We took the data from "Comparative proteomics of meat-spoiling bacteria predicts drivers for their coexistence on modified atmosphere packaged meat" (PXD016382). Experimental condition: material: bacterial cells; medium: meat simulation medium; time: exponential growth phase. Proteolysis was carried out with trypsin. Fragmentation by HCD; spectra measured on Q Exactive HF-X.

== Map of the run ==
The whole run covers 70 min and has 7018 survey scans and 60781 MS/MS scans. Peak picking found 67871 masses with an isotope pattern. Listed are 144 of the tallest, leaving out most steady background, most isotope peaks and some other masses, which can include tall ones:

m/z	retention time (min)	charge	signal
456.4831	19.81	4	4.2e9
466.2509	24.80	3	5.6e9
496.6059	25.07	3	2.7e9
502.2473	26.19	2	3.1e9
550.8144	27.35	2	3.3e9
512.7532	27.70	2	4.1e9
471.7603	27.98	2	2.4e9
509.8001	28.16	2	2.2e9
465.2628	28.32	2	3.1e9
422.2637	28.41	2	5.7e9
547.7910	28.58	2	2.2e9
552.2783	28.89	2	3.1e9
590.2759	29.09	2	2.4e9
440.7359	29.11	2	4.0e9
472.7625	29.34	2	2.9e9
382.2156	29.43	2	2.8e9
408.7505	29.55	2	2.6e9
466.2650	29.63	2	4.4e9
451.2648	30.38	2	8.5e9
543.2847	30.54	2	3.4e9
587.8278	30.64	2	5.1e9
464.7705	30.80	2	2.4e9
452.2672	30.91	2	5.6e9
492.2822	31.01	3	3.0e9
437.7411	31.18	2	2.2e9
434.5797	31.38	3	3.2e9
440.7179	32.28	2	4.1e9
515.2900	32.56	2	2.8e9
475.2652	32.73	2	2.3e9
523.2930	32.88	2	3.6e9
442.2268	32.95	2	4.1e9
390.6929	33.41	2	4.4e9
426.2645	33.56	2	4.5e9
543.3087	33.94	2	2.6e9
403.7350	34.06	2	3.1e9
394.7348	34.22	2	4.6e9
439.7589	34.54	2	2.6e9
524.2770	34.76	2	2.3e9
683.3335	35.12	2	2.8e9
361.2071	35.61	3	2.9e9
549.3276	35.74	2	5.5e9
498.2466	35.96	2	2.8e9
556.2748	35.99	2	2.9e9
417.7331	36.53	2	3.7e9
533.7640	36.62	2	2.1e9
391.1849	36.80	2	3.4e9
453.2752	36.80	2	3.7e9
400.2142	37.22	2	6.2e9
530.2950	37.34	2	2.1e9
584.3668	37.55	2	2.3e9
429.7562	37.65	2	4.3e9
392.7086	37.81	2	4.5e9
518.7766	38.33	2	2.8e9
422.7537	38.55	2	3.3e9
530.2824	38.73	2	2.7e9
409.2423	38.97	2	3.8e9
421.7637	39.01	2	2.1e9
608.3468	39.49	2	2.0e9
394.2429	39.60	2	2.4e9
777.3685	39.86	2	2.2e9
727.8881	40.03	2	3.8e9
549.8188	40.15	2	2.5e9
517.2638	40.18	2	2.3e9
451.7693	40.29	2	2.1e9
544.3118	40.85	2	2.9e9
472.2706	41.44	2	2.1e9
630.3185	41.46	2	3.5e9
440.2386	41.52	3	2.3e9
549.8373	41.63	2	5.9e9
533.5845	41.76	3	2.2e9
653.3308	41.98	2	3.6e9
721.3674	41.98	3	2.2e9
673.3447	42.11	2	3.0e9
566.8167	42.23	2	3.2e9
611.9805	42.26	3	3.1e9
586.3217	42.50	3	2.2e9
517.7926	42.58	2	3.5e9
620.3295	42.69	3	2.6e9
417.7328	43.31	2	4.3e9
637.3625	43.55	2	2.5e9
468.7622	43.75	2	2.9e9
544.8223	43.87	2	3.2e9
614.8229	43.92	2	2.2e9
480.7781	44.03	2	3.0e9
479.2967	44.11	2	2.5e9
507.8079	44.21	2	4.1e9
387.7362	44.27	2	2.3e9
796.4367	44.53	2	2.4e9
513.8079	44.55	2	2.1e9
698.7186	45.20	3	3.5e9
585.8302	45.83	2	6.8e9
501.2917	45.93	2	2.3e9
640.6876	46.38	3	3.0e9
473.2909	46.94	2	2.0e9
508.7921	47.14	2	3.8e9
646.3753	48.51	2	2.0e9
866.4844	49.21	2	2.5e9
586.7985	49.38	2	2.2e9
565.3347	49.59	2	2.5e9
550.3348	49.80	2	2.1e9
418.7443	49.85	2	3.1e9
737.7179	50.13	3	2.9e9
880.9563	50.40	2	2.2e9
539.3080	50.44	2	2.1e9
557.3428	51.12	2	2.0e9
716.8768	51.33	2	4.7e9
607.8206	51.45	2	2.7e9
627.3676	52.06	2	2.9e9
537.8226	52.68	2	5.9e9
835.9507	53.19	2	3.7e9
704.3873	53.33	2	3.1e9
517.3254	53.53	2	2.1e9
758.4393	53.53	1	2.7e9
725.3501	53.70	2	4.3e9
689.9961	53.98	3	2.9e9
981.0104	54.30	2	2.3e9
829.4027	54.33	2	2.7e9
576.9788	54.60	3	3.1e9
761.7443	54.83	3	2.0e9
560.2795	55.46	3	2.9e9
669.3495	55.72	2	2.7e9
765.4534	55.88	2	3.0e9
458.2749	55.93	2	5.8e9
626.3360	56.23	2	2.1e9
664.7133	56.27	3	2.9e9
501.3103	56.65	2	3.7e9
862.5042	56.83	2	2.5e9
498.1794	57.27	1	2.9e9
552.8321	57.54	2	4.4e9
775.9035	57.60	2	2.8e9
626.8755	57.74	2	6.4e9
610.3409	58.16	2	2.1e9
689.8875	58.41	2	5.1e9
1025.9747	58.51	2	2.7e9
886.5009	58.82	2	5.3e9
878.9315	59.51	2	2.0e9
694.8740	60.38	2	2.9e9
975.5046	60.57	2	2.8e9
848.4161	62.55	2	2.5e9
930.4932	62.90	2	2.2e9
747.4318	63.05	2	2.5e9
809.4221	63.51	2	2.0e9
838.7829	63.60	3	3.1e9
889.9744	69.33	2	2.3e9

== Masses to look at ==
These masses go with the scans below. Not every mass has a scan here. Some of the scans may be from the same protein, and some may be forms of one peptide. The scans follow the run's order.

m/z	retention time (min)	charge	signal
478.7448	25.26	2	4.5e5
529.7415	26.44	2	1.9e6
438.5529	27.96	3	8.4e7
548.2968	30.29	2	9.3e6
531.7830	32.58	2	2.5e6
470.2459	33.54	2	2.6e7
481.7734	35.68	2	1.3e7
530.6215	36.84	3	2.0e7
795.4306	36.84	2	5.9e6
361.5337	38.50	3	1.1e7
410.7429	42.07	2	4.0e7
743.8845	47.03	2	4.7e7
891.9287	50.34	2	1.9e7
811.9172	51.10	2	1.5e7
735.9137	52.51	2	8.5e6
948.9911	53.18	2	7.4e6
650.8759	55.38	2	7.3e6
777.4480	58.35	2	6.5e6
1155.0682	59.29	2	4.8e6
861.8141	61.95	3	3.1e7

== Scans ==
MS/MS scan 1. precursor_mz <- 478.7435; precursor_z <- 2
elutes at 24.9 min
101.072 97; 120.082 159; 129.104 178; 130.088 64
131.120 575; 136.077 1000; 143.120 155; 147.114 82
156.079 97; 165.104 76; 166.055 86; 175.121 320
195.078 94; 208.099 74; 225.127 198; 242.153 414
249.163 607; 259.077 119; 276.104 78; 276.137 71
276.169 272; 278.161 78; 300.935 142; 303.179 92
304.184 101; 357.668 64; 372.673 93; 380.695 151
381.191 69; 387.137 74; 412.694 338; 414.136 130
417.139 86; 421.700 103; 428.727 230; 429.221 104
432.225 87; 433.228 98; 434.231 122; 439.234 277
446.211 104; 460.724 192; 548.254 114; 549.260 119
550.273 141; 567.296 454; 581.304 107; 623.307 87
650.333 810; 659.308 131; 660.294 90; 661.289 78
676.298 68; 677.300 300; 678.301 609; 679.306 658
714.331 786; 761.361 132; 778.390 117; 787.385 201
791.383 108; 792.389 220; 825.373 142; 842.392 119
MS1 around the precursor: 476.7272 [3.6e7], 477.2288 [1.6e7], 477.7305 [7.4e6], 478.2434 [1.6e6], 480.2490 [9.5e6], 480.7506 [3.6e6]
Annotated peaks:
Q immonium	101.072
Y immonium	136.077
y1	175.121
b2-NH3	225.127
b2	242.153
y2	276.169
y5²⁺	357.668
y6-H2O²⁺	412.694
y6²⁺	421.700
y3	439.234
y4-NH3	550.273
y4	567.296
y5-CH4SO	650.333
y5	714.331
y6-CH4SO	778.390
y6	842.392
Putative peptide: LQM(ox)QYTR via the M+1 peak
Match confidence: high, 99%
From: Protein translocase subunit SecY (secY, A0AB35FZV1)

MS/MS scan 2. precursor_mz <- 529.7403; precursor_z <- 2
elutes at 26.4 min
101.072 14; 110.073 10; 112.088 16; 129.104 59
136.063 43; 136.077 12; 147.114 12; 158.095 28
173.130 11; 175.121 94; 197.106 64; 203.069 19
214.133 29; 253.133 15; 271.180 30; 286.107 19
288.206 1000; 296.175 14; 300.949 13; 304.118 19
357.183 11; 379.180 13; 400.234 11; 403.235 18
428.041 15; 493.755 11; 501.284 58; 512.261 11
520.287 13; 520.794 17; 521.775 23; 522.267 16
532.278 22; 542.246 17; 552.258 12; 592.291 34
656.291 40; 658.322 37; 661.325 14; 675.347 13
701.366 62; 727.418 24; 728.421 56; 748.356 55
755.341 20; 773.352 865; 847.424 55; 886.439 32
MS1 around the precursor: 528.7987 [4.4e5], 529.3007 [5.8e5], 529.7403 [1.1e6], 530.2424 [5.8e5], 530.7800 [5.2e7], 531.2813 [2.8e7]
Annotated peaks:
R-NH3 immonium	112.088
Y immonium	136.077
y1-NH3	158.095
y1	175.121
b2	203.069
b3-H2O	286.107
b3	304.118
y3	379.180
y4	542.246
y5-CH4SO	592.291
y5	656.291
Putative peptide: SDTVNYGM(ox)R
Match confidence: fairly high, 90%
From: Alpha/beta hydrolase (KII88_07200, A0AB35G0X3)

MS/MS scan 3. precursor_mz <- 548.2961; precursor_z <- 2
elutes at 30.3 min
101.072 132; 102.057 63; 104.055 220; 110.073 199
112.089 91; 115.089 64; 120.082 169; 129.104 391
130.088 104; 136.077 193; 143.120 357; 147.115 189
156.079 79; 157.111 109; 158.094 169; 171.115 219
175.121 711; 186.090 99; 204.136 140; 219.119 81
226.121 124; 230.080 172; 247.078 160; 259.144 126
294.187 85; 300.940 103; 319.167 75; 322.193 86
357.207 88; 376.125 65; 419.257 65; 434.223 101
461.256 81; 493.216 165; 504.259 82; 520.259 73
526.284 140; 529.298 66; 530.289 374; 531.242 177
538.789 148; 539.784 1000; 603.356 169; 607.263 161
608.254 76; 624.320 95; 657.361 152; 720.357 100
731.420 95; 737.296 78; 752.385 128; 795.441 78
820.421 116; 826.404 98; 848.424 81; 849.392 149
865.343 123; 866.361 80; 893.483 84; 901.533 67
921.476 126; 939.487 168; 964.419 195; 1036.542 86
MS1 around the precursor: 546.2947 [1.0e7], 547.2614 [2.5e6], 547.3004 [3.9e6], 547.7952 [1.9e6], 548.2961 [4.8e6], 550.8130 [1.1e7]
Annotated peaks:
Q immonium	101.072
M immonium	104.055
R-NH3 immonium	112.089
Y immonium	136.077
y1-H2O	157.111
y1-NH3	158.094
y1	175.121
y2-NH3	259.144
b4	529.298
precursor-NH3²⁺	539.784
b5	657.361
b6	820.421
y6	826.404
a7	893.483
b7	921.476
y7	939.487
Putative peptide: RLQMQYTR
Match confidence: high, 99%
From: Protein translocase subunit SecY (secY, A0AB35FZV1)

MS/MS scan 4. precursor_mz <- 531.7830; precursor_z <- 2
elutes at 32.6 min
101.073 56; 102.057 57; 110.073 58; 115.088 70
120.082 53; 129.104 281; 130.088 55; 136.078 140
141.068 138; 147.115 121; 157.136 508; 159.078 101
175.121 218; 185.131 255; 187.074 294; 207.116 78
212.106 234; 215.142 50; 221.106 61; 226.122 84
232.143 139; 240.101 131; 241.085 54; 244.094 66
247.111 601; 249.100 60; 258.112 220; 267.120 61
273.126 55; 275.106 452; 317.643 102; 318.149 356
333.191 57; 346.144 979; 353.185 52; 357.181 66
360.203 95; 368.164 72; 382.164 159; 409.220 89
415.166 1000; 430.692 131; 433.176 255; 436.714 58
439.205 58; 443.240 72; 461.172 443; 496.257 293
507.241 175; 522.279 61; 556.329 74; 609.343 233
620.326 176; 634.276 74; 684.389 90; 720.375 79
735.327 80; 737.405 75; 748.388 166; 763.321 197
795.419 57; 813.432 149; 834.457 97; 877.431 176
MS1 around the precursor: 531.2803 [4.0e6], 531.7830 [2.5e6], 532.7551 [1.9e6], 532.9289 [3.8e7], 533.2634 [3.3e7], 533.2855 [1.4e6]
Annotated peaks:
Q immonium	101.073
E immonium	102.057
a2	157.136
y1	175.121
b2	185.131
y2	232.143
y3	360.203
y4-CH4SO	443.240
y4	507.241
precursor-H2O²⁺	522.279
y5-CH4SO	556.329
y5	620.326
y6-CH4SO	684.389
y6	748.388
y7-CH4SO	813.432
y7	877.431
Putative peptide: ALEQLM(ox)QGR via the M+1 peak
Match confidence: high, 99%
From: Multidrug resistance ABC transporter ATP-binding and permease protein (KII88_04675, A0AB35FYR6)

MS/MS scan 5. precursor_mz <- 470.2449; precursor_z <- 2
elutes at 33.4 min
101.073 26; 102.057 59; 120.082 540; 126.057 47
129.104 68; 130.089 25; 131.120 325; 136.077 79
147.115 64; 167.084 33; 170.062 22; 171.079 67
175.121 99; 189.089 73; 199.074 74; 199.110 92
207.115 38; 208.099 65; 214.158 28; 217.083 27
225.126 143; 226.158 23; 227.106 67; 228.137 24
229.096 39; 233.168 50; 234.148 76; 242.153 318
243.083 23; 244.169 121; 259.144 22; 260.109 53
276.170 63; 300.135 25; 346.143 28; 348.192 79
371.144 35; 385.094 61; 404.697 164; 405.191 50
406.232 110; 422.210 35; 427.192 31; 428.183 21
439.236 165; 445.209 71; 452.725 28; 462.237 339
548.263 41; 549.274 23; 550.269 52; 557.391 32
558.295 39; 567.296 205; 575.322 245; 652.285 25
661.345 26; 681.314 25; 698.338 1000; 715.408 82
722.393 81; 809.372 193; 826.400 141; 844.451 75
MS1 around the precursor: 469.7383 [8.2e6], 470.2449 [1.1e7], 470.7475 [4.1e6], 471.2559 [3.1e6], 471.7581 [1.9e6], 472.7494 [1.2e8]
Annotated peaks:
Q immonium	101.073
Y immonium	136.077
y1	175.121
a2	214.158
b2-NH3	225.126
b2	242.153
y2-NH3	259.144
int QM	260.109
y2	276.170
y6-H2O²⁺	404.697
y6-NH3²⁺	405.191
y3-NH3	422.210
y3	439.236
y4-NH3	550.269
y4	567.296
y5-NH3	681.314
y5	698.338
y6-NH3	809.372
y6	826.400
Putative peptide: LQMQYTR
Match confidence: high, 99%
From: Protein translocase subunit SecY (secY, A0AB35FZV1)
Looks chimeric with: ESFLNNSK/2 at m/z 469.74, with y1 147.115, b2 217.083, y2 234.148, y3 348.192, y4 462.237, y5 575.322, y6 722.393

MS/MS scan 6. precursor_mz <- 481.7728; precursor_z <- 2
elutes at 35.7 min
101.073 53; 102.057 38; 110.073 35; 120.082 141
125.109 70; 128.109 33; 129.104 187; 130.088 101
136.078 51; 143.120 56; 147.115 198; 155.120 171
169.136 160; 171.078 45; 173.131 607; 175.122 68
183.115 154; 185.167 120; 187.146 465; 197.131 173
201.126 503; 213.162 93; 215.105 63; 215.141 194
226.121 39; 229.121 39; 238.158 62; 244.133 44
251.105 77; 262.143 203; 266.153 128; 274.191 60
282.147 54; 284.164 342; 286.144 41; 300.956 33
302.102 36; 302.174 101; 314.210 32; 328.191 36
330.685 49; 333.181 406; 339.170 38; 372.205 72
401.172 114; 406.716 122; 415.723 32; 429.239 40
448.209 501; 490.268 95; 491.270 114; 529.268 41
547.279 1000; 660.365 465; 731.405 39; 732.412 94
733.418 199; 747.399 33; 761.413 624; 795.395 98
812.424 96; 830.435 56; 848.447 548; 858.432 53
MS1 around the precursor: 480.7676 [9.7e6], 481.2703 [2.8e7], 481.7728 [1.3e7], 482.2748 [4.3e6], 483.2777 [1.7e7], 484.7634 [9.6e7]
Annotated peaks:
y1-H2O	129.104
y1-NH3	130.088
y1	147.115
a2	173.131
b2-H2O	183.115
int IV-CO	185.167
int TI-CO	187.146
int TI-H2O	197.131
b2	201.126
int IV	213.162
int VD	215.105
int TI	215.141
y2-H2O	244.133
y2	262.143
b3-H2O	284.164
int VDA	286.144
int DAD	302.102
b3	302.174
int TIV	314.210
int IVD	328.191
y6²⁺	330.685
y3	333.181
y7-H2O²⁺	372.205
int VDAD	401.172
y8-H2O²⁺	415.723
int TIVD	429.239
y4	448.209
y5-H2O	529.268
y5	547.279
y6	660.365
y7	761.413
y8-H2O	830.435
y8	848.447
Putative peptide: LSTIVDADK via the M+1 peak
Match confidence: high, 99%
From: Multidrug resistance ABC transporter ATP-binding and permease protein (KII88_04675, A0AB35FYR6)

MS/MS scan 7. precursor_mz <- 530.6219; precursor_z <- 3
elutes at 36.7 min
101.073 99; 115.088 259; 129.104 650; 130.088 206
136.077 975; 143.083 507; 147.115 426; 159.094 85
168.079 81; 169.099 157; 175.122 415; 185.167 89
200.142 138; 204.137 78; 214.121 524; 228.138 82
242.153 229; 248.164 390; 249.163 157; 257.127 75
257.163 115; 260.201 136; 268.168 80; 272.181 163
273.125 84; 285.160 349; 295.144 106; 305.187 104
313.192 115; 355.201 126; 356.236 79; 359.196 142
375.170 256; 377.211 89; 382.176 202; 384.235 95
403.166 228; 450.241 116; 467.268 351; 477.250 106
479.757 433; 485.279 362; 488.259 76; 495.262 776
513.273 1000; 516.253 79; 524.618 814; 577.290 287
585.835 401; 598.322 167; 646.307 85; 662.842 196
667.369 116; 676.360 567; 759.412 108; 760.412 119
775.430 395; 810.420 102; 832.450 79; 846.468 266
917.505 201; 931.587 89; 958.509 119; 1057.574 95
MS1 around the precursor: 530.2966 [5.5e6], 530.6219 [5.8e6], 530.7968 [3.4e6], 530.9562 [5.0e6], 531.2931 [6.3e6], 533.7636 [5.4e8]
Annotated peaks:
a1	101.073
y1-H2O	129.104
y1-NH3	130.088
Y immonium	136.077
y1	147.115
b2-H2O	168.079
y2	248.164
b3	257.127
y3-H2O	359.196
y3	377.211
b4-NH3	403.166
y9²⁺	479.757
b5-NH3	516.253
precursor-H2O³⁺	524.618
y11²⁺	585.835
b12-H2O²⁺	598.322
y6	646.307
b13-H2O²⁺	662.842
y12²⁺	667.369
y9	958.509
y10	1057.574
Putative peptide: QGAYIVGVRPGDETK
Match confidence: high, 99%
From: Protein translocase subunit SecY (secY, A0AB35FZV1)
Looks chimeric with: AAAAVVSDDLK/2 at m/z 530.30, with b2 143.083, b3 214.121, y2 260.201, b4 285.160, y5 577.290, y6 676.360, y7 775.430, y8 846.468, y9 917.505

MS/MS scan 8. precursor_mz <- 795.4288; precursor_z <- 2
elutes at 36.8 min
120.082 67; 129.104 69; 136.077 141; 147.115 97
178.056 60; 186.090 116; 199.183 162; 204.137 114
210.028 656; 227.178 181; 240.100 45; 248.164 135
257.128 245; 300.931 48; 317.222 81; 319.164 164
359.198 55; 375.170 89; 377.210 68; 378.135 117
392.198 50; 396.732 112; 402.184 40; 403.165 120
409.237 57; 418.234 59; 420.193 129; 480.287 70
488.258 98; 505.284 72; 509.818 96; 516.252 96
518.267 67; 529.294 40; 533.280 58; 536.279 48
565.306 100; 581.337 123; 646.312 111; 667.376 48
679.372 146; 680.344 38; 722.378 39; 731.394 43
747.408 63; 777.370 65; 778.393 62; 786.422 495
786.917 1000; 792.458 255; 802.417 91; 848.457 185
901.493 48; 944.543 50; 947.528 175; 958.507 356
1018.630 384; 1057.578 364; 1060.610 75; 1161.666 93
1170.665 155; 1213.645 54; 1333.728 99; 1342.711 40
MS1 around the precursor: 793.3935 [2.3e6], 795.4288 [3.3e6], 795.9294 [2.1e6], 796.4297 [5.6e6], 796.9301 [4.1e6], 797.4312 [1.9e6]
Same neutral mass as scan 7, in a different charge state and at about the same time. Recurring here: scan 7's b3, y1, y2, y3, y6, y9 and y10.
Annotated peaks:
y1-H2O	129.104
Y immonium	136.077
y1	147.115
b2	186.090
b3-NH3	240.100
y2	248.164
b3	257.128
y3-H2O	359.198
y3	377.210
a4	392.198
b4-H2O	402.184
b4-NH3	403.165
b4	420.193
a5	505.284
b5-NH3	516.252
y10²⁺	529.294
b5	533.280
y6	646.312
b14²⁺	722.378
y14²⁺	731.394
precursor-H2O²⁺	786.422
precursor-NH3²⁺	786.917
y7	802.417
y8	901.493
b9	944.543
y9	958.507
y10	1057.578
y11	1170.665
b12	1213.645
y12	1333.728
Putative peptide: QGAYIVGVRPGDETK
Match confidence: high, 99%
From: Protein translocase subunit SecY (secY, A0AB35FZV1)

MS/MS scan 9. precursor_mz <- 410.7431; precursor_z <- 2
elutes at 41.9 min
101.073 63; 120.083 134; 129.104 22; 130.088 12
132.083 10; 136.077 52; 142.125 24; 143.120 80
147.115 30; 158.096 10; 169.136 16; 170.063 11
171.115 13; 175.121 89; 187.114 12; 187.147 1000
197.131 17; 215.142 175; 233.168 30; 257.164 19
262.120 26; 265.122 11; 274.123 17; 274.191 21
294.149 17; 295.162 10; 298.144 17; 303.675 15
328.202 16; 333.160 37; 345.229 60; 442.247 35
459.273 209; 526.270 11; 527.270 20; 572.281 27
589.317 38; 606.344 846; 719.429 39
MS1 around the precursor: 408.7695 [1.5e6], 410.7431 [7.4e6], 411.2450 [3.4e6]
Annotated peaks:
F immonium	120.083
int AV-CO	143.120
y1-NH3	158.096
int AV	171.115
y1	175.121
a2	187.147
b2-H2O	197.131
b2	215.142
y2-NH3	257.164
int FN	262.120
y2	274.191
y5-NH3²⁺	295.162
y5²⁺	303.675
y3-NH3	328.202
int FNA	333.160
y3	345.229
y4-NH3	442.247
y4	459.273
y5-NH3	589.317
y5	606.344
y6	719.429
Putative peptide: TLFNAVR
Match confidence: high, 99%
From: Protein translocase subunit SecY (secY, A0AB35FZV1)

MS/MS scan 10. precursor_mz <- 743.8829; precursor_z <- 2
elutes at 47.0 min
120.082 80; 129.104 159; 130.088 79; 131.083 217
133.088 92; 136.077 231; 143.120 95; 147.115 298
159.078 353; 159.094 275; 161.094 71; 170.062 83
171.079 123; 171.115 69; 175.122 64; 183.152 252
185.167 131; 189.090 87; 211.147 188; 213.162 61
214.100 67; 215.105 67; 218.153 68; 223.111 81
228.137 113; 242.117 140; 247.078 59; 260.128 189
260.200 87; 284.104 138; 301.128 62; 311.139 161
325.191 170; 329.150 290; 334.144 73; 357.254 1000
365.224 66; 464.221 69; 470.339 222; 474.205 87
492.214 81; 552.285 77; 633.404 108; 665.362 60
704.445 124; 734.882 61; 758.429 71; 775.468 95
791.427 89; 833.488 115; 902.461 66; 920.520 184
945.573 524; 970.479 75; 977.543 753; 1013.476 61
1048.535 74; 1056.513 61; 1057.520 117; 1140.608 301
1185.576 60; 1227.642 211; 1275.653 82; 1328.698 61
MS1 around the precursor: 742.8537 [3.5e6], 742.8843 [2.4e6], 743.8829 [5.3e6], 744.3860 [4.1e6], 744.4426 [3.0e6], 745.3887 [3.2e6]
Annotated peaks:
y1-H2O	129.104
y1-NH3	130.088
a2	131.083
Y immonium	136.077
y1	147.115
b2	159.078
int TS-CO	161.094
int TS-H2O	171.079
int LP-CO	183.152
int TS	189.090
int LP	211.147
b3-H2O	242.117
b3	260.128
y2	260.200
b4-H2O	329.150
y3	357.254
y4	470.339
b5-H2O	492.214
y5	633.404
y6	704.445
precursor-H2O²⁺	734.882
y7	833.488
y8	920.520
y9	977.543
y10	1140.608
y11	1227.642
y12	1328.698
Putative peptide: SATSYGSEAYLPLK
Match confidence: high, 99%
From: Protein translocase subunit SecY (secY, A0AB35FZV1)

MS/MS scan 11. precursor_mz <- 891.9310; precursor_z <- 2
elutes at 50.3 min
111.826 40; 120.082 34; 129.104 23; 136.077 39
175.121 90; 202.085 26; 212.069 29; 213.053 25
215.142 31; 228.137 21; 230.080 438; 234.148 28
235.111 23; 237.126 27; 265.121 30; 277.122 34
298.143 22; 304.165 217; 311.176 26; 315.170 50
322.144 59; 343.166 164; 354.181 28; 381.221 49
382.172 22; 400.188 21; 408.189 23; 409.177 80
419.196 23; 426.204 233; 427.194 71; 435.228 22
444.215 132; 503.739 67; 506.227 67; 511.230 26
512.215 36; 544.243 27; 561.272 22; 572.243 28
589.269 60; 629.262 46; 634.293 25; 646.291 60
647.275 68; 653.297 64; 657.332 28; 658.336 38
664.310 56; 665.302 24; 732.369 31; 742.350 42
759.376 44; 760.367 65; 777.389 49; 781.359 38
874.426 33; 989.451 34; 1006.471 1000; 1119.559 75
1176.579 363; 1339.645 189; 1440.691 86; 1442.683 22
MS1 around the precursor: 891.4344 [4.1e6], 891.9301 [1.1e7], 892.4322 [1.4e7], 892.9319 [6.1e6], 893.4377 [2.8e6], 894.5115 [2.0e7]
Annotated peaks:
F immonium	120.082
Y immonium	136.077
y1	175.121
a2	202.085
b2-H2O	212.069
b2-NH3	213.053
int LT	215.142
int NL	228.137
b2	230.080
int FS	235.111
int TY-CO	237.126
int TY	265.121
y2	304.165
a3	315.170
int TYG	322.144
b3	343.166
int PQQ	354.181
y3	419.196
b4-H2O	426.204
int LTYG	435.228
b4	444.215
y8²⁺	503.739
y4	506.227
b5-H2O	589.269
b6-H2O	646.291
b6-NH3	647.275
y5	653.297
b7-H2O	759.376
b7-NH3	760.367
b7	777.389
y6	781.359
y8-NH3	989.451
y8	1006.471
y9	1119.559
y10	1176.579
y11	1339.645
y12	1440.691
Putative peptide: DNLTYGLPQQFSDER
Match confidence: high, 99%
From: Multidrug resistance ABC transporter ATP-binding and permease protein (KII88_04675, A0AB35FYR6)

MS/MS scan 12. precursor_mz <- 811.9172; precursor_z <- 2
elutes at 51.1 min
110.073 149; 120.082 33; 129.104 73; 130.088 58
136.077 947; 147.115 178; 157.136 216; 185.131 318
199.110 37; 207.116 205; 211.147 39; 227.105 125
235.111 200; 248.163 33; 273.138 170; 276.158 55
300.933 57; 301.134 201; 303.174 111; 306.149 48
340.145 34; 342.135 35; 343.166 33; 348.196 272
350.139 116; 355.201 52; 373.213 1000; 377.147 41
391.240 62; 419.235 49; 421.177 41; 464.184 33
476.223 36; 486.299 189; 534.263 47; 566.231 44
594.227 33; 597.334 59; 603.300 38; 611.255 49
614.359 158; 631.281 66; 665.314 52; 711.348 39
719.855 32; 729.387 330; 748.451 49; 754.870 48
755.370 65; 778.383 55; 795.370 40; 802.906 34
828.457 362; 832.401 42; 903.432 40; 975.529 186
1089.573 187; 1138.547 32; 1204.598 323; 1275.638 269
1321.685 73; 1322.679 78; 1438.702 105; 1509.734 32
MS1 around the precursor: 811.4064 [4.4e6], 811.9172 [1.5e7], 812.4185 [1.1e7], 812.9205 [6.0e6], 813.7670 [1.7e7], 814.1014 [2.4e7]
Annotated peaks:
F immonium	120.082
y1-H2O	129.104
y1-NH3	130.088
Y immonium	136.077
y1	147.115
a2	157.136
b2	185.131
int PE-CO	199.110
int AY-CO	207.116
int LP	211.147
int PE	227.105
int AY	235.111
y2	276.158
int AYA	306.149
int VDQ	343.166
b3	348.196
int YAD	350.139
y3-H2O	355.201
y3	373.213
a4	391.240
b4	419.235
int AYAD	421.177
int YADN	464.184
int DNFV	476.223
y4	486.299
b5	534.263
y5-NH3	597.334
y5	614.359
b6-NH3	631.281
y12-NH3²⁺	711.348
y12²⁺	719.855
y6	729.387
y13²⁺	755.370
b7	795.370
precursor-H2O²⁺	802.906
y7	828.457
y8	975.529
y9	1089.573
y10	1204.598
y11	1275.638
y12	1438.702
y13	1509.734
Putative peptide: LAYADNFVDQLPEK
Match confidence: high, 99%
From: Multidrug resistance ABC transporter ATP-binding and permease protein (KII88_04675, A0AB35FYR6)

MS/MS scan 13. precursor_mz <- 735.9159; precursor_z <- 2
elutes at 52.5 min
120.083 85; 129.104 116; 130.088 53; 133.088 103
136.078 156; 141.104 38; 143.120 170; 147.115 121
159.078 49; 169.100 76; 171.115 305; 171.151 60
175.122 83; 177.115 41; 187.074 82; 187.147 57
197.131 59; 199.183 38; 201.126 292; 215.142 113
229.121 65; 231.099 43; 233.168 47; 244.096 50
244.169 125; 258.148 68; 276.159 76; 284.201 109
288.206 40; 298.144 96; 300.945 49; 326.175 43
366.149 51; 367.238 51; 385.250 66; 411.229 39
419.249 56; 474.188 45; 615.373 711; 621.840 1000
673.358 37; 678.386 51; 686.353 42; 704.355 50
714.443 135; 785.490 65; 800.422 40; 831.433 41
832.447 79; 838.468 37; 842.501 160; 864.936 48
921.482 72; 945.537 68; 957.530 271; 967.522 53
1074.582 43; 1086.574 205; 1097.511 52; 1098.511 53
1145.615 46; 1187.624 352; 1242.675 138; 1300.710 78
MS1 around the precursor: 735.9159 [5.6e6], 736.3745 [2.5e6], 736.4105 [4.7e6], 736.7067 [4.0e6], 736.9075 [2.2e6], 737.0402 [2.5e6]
Annotated peaks:
a2	143.120
b2	171.115
y1	175.122
b3	284.201
y2	288.206
b4-H2O	367.238
b4	385.250
y3	419.249
int TEDQ	474.188
y5	615.373
y6	714.443
y7	842.501
y8	957.530
y9	1086.574
y10	1187.624
y11	1300.710
Putative peptide: AVITEDQVPVMLR
Match confidence: high, 99%
From: Alpha/beta hydrolase (KII88_07200, A0AB35G0X3)
Looks chimeric with: DIPAELKDLAEEK/2 at m/z 735.90, with y1 147.115, b2 229.121, y2 276.159, b3 326.175, y6 704.355, y7 832.447, y8 945.537, y9 1074.582, y10 1145.615, y11 1242.675

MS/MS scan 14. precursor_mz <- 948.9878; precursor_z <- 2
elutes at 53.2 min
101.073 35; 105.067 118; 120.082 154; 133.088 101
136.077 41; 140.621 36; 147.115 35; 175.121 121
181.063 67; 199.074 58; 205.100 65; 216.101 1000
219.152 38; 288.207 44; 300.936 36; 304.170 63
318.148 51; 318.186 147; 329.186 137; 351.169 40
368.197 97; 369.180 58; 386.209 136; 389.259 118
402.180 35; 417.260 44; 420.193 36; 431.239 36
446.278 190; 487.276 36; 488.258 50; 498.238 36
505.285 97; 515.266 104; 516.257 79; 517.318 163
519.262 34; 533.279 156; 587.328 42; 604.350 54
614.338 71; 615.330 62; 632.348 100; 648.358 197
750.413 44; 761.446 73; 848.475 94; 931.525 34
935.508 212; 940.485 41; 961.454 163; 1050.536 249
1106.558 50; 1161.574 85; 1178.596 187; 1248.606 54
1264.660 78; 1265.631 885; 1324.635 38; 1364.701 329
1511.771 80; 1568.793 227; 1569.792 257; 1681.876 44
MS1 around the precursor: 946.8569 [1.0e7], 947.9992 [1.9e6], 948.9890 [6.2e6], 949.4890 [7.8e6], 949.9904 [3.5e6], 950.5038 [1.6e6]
Annotated peaks:
Q immonium	101.073
F immonium	120.082
y1	175.121
b2-NH3	199.074
int GF	205.100
b2	216.101
y2	288.207
int GFV	304.170
int IGF	318.186
b3	329.186
b4-H2O	368.197
b4-NH3	369.180
b4	386.209
y3	389.259
y4	446.278
a5	505.285
b5-H2O	515.266
b5-NH3	516.257
y5	517.318
b5	533.279
a6	604.350
b6-H2O	614.338
b6	632.348
y6	648.358
y7	761.446
y8	848.475
y9	935.508
precursor-NH3²⁺	940.485
y10	1050.536
y11-NH3	1161.574
y11	1178.596
y12-NH3	1248.606
y12	1265.631
y13	1364.701
y14	1511.771
y15	1568.793
y15+i	1569.792
y16	1681.876
Putative peptide: SQIGFVSQDSSIMAGTIR
Match confidence: high, 99%
From: Multidrug resistance ABC transporter ATP-binding and permease protein (KII88_04675, A0AB35FYR6)

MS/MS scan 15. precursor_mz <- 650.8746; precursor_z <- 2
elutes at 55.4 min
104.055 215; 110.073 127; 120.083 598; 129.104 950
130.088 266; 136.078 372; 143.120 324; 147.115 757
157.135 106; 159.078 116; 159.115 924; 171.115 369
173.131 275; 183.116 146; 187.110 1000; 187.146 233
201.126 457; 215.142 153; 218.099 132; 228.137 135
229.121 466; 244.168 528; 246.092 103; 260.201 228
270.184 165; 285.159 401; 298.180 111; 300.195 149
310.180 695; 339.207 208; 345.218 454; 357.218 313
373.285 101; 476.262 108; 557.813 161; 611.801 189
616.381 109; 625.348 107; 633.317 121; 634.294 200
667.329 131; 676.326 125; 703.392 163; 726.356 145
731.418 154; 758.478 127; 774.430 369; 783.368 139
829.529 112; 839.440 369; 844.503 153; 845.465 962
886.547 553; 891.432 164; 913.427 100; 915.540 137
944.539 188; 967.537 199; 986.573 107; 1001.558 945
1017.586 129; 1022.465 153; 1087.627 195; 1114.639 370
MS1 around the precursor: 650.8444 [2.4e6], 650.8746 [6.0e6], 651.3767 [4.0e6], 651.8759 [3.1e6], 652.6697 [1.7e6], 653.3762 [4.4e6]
Annotated peaks:
M immonium	104.055
y1-H2O	129.104
y1-NH3	130.088
int IG-CO	143.120
y1	147.115
a2	159.115
int IG	171.115
b2	187.110
int NL	228.137
y2	244.168
int VIG	270.184
b3	300.195
b4-H2O	339.207
y3	345.218
b4	357.218
y4	476.262
y6	703.392
y7	774.430
y8	845.465
y9	944.539
y10	1001.558
y11	1114.639
Putative peptide: SVIGVAANLMTPK
Match confidence: high, 99%
From: Multidrug resistance ABC transporter ATP-binding and permease protein (KII88_04675, A0AB35FYR6)

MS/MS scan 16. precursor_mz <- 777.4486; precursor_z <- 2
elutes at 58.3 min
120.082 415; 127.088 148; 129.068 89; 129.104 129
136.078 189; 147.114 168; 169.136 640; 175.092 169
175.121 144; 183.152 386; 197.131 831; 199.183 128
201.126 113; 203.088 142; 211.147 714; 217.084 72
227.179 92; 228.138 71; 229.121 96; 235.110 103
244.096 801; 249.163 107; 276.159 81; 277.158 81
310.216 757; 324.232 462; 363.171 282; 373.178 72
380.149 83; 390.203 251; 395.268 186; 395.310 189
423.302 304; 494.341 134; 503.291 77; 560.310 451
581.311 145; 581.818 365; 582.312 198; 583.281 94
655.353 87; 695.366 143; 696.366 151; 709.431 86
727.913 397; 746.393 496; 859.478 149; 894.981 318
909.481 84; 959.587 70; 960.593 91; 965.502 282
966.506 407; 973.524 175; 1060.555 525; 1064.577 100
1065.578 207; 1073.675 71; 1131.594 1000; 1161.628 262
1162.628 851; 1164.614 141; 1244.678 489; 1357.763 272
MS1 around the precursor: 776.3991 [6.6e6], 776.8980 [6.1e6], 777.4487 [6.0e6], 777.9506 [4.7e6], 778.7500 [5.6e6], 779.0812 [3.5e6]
Annotated peaks:
y1-H2O	129.104
y1	147.114
a2	169.136
int PL-CO	183.152
b2	197.131
int LI-CO	199.183
int PL	211.147
int LI	227.179
int NI	228.138
int NE	244.096
y2	276.159
b3	310.216
int PLI	324.232
y3-NH3	373.178
y3	390.203
int PLIA	395.268
a4	395.310
b4	423.302
b5	494.341
y4	503.291
y5	560.310
y13²⁺	727.913
y6	746.393
y7	859.478
y8	973.524
y9	1060.555
y10	1131.594
y11	1244.678
y12	1357.763
Putative peptide: VPLIASNIWGLNEK
Match confidence: high, 99%
From: Protein translocase subunit SecY (secY, A0AB35FZV1)

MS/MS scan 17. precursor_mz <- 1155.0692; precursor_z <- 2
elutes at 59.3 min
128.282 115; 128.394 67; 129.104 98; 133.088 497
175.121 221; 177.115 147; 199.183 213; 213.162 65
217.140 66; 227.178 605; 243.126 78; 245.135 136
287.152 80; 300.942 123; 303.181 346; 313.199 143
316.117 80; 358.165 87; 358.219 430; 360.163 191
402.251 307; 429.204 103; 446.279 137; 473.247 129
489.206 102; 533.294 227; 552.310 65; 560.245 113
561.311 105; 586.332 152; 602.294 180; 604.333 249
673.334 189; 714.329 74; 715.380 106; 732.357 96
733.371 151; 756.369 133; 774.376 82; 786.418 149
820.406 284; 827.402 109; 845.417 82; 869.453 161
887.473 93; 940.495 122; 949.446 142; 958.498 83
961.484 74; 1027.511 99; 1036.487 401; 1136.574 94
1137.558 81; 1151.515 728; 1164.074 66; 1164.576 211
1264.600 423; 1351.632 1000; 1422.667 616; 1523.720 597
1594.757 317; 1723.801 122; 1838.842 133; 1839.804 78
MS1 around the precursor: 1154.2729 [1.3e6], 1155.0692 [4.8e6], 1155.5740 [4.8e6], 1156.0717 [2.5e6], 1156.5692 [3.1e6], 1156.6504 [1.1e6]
Annotated peaks:
y1	175.121
a2	199.183
int LM-CO	217.140
b2	227.178
int LM	245.135
y2	303.181
int DEA	316.117
int LDE	358.165
b3	358.219
int MLD	360.163
y3	402.251
int LDEA	429.204
int LMLD	473.247
int MLDE	489.206
y4	533.294
b5	586.332
y5	604.333
b6	715.380
y6	733.371
b7	786.418
y7	820.406
b8-H2O	869.453
b8	887.473
b9-H2O	940.495
y8	949.446
b9	958.498
y9	1036.487
y10	1151.515
y11	1264.600
y12	1351.632
y13	1422.667
y14	1523.720
y15	1594.757
y16	1723.801
y17	1838.842
Putative peptide: ILMLDEATASLDSESEAMVQR
Match confidence: high, 99%
From: Multidrug resistance ABC transporter ATP-binding and permease protein (KII88_04675, A0AB35FYR6)

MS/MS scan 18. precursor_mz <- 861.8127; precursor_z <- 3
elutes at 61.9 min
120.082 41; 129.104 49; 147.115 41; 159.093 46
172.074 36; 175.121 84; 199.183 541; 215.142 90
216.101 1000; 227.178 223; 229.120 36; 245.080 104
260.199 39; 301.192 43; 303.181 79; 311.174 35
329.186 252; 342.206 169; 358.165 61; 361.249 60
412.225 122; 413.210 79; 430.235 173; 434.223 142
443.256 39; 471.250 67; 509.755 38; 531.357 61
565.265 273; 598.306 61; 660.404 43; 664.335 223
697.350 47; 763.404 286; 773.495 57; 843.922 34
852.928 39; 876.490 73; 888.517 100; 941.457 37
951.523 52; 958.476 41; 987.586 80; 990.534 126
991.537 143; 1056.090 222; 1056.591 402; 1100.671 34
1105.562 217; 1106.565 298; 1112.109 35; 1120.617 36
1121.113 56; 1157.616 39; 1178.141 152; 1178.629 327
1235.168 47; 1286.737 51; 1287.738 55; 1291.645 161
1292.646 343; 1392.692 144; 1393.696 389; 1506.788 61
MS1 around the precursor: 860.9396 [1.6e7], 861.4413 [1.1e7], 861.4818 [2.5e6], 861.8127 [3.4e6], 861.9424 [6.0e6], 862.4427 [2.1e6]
Annotated peaks:
y1-H2O	129.104
y1	147.115
a2	199.183
b2	227.178
y2	260.199
b3	342.206
int LDE	358.165
y3	361.249
a4	443.256
b4	471.250
y5	531.357
y6	660.404
int PIEELD	697.350
y8	888.517
y9	987.586
y19²⁺	1056.090
y19²⁺+i	1056.591
y10	1100.671
y20-NH3²⁺	1112.109
y20²⁺	1120.617
y20²⁺+i	1121.113
y12	1286.737
y12+i	1287.738
Putative peptide: LLDEPIEELDKGEIVDIEGLTLK via the M+2 peak
Match confidence: high, 99%
From: Multidrug resistance ABC transporter ATP-binding and permease protein (KII88_04675, A0AB35FYR6)

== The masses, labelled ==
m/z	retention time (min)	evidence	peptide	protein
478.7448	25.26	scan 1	LQM(ox)QYTR via the M+1 peak	secY
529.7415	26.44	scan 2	SDTVNYGM(ox)R	Alpha/beta hydrolase (A0AB35G0X3)
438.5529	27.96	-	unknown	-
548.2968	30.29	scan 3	RLQMQYTR	secY
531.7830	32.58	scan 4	ALEQLM(ox)QGR via the M+1 peak	Multidrug resistance ABC transporter ATP-binding and permease protein (A0AB35FYR6)
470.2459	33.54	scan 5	LQMQYTR	secY
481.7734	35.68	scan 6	LSTIVDADK via the M+1 peak	Multidrug resistance ABC transporter ATP-binding and permease protein (A0AB35FYR6)
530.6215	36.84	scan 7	QGAYIVGVRPGDETK	secY
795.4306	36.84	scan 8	QGAYIVGVRPGDETK	secY
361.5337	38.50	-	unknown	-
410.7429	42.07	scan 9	TLFNAVR	secY
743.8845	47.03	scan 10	SATSYGSEAYLPLK	secY
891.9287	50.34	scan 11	DNLTYGLPQQFSDER	Multidrug resistance ABC transporter ATP-binding and permease protein (A0AB35FYR6)
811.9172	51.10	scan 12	LAYADNFVDQLPEK	Multidrug resistance ABC transporter ATP-binding and permease protein (A0AB35FYR6)
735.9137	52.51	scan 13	AVITEDQVPVMLR	Alpha/beta hydrolase (A0AB35G0X3)
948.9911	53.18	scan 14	SQIGFVSQDSSIMAGTIR	Multidrug resistance ABC transporter ATP-binding and permease protein (A0AB35FYR6)
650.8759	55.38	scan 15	SVIGVAANLMTPK	Multidrug resistance ABC transporter ATP-binding and permease protein (A0AB35FYR6)
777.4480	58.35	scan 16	VPLIASNIWGLNEK	secY
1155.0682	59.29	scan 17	ILMLDEATASLDSESEAMVQR	Multidrug resistance ABC transporter ATP-binding and permease protein (A0AB35FYR6)
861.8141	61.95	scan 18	LLDEPIEELDKGEIVDIEGLTLK via the M+2 peak	Multidrug resistance ABC transporter ATP-binding and permease protein (A0AB35FYR6)

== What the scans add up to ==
- Scans 1, 3, 5, 7, 8, 9, 10 and 16: 6 peptides of Protein translocase subunit SecY (secY, A0AB35FZV1). These scans cover residues 4-10, 242-263, 345-359 and 383-396 of its 444 residues.
- Scans 2 and 13: 2 peptides of Alpha/beta hydrolase (KII88_07200, A0AB35G0X3). These scans cover residues 61-69 and 115-127 of its 260 residues.
- Scans 4, 6, 11, 12, 14, 15, 17 and 18: 8 peptides of Multidrug resistance ABC transporter ATP-binding and permease protein (KII88_04675, A0AB35FYR6). These scans cover residues 43-55, 332-354, 427-459, 466-479, 511-540 and 549-557 of its 593 residues.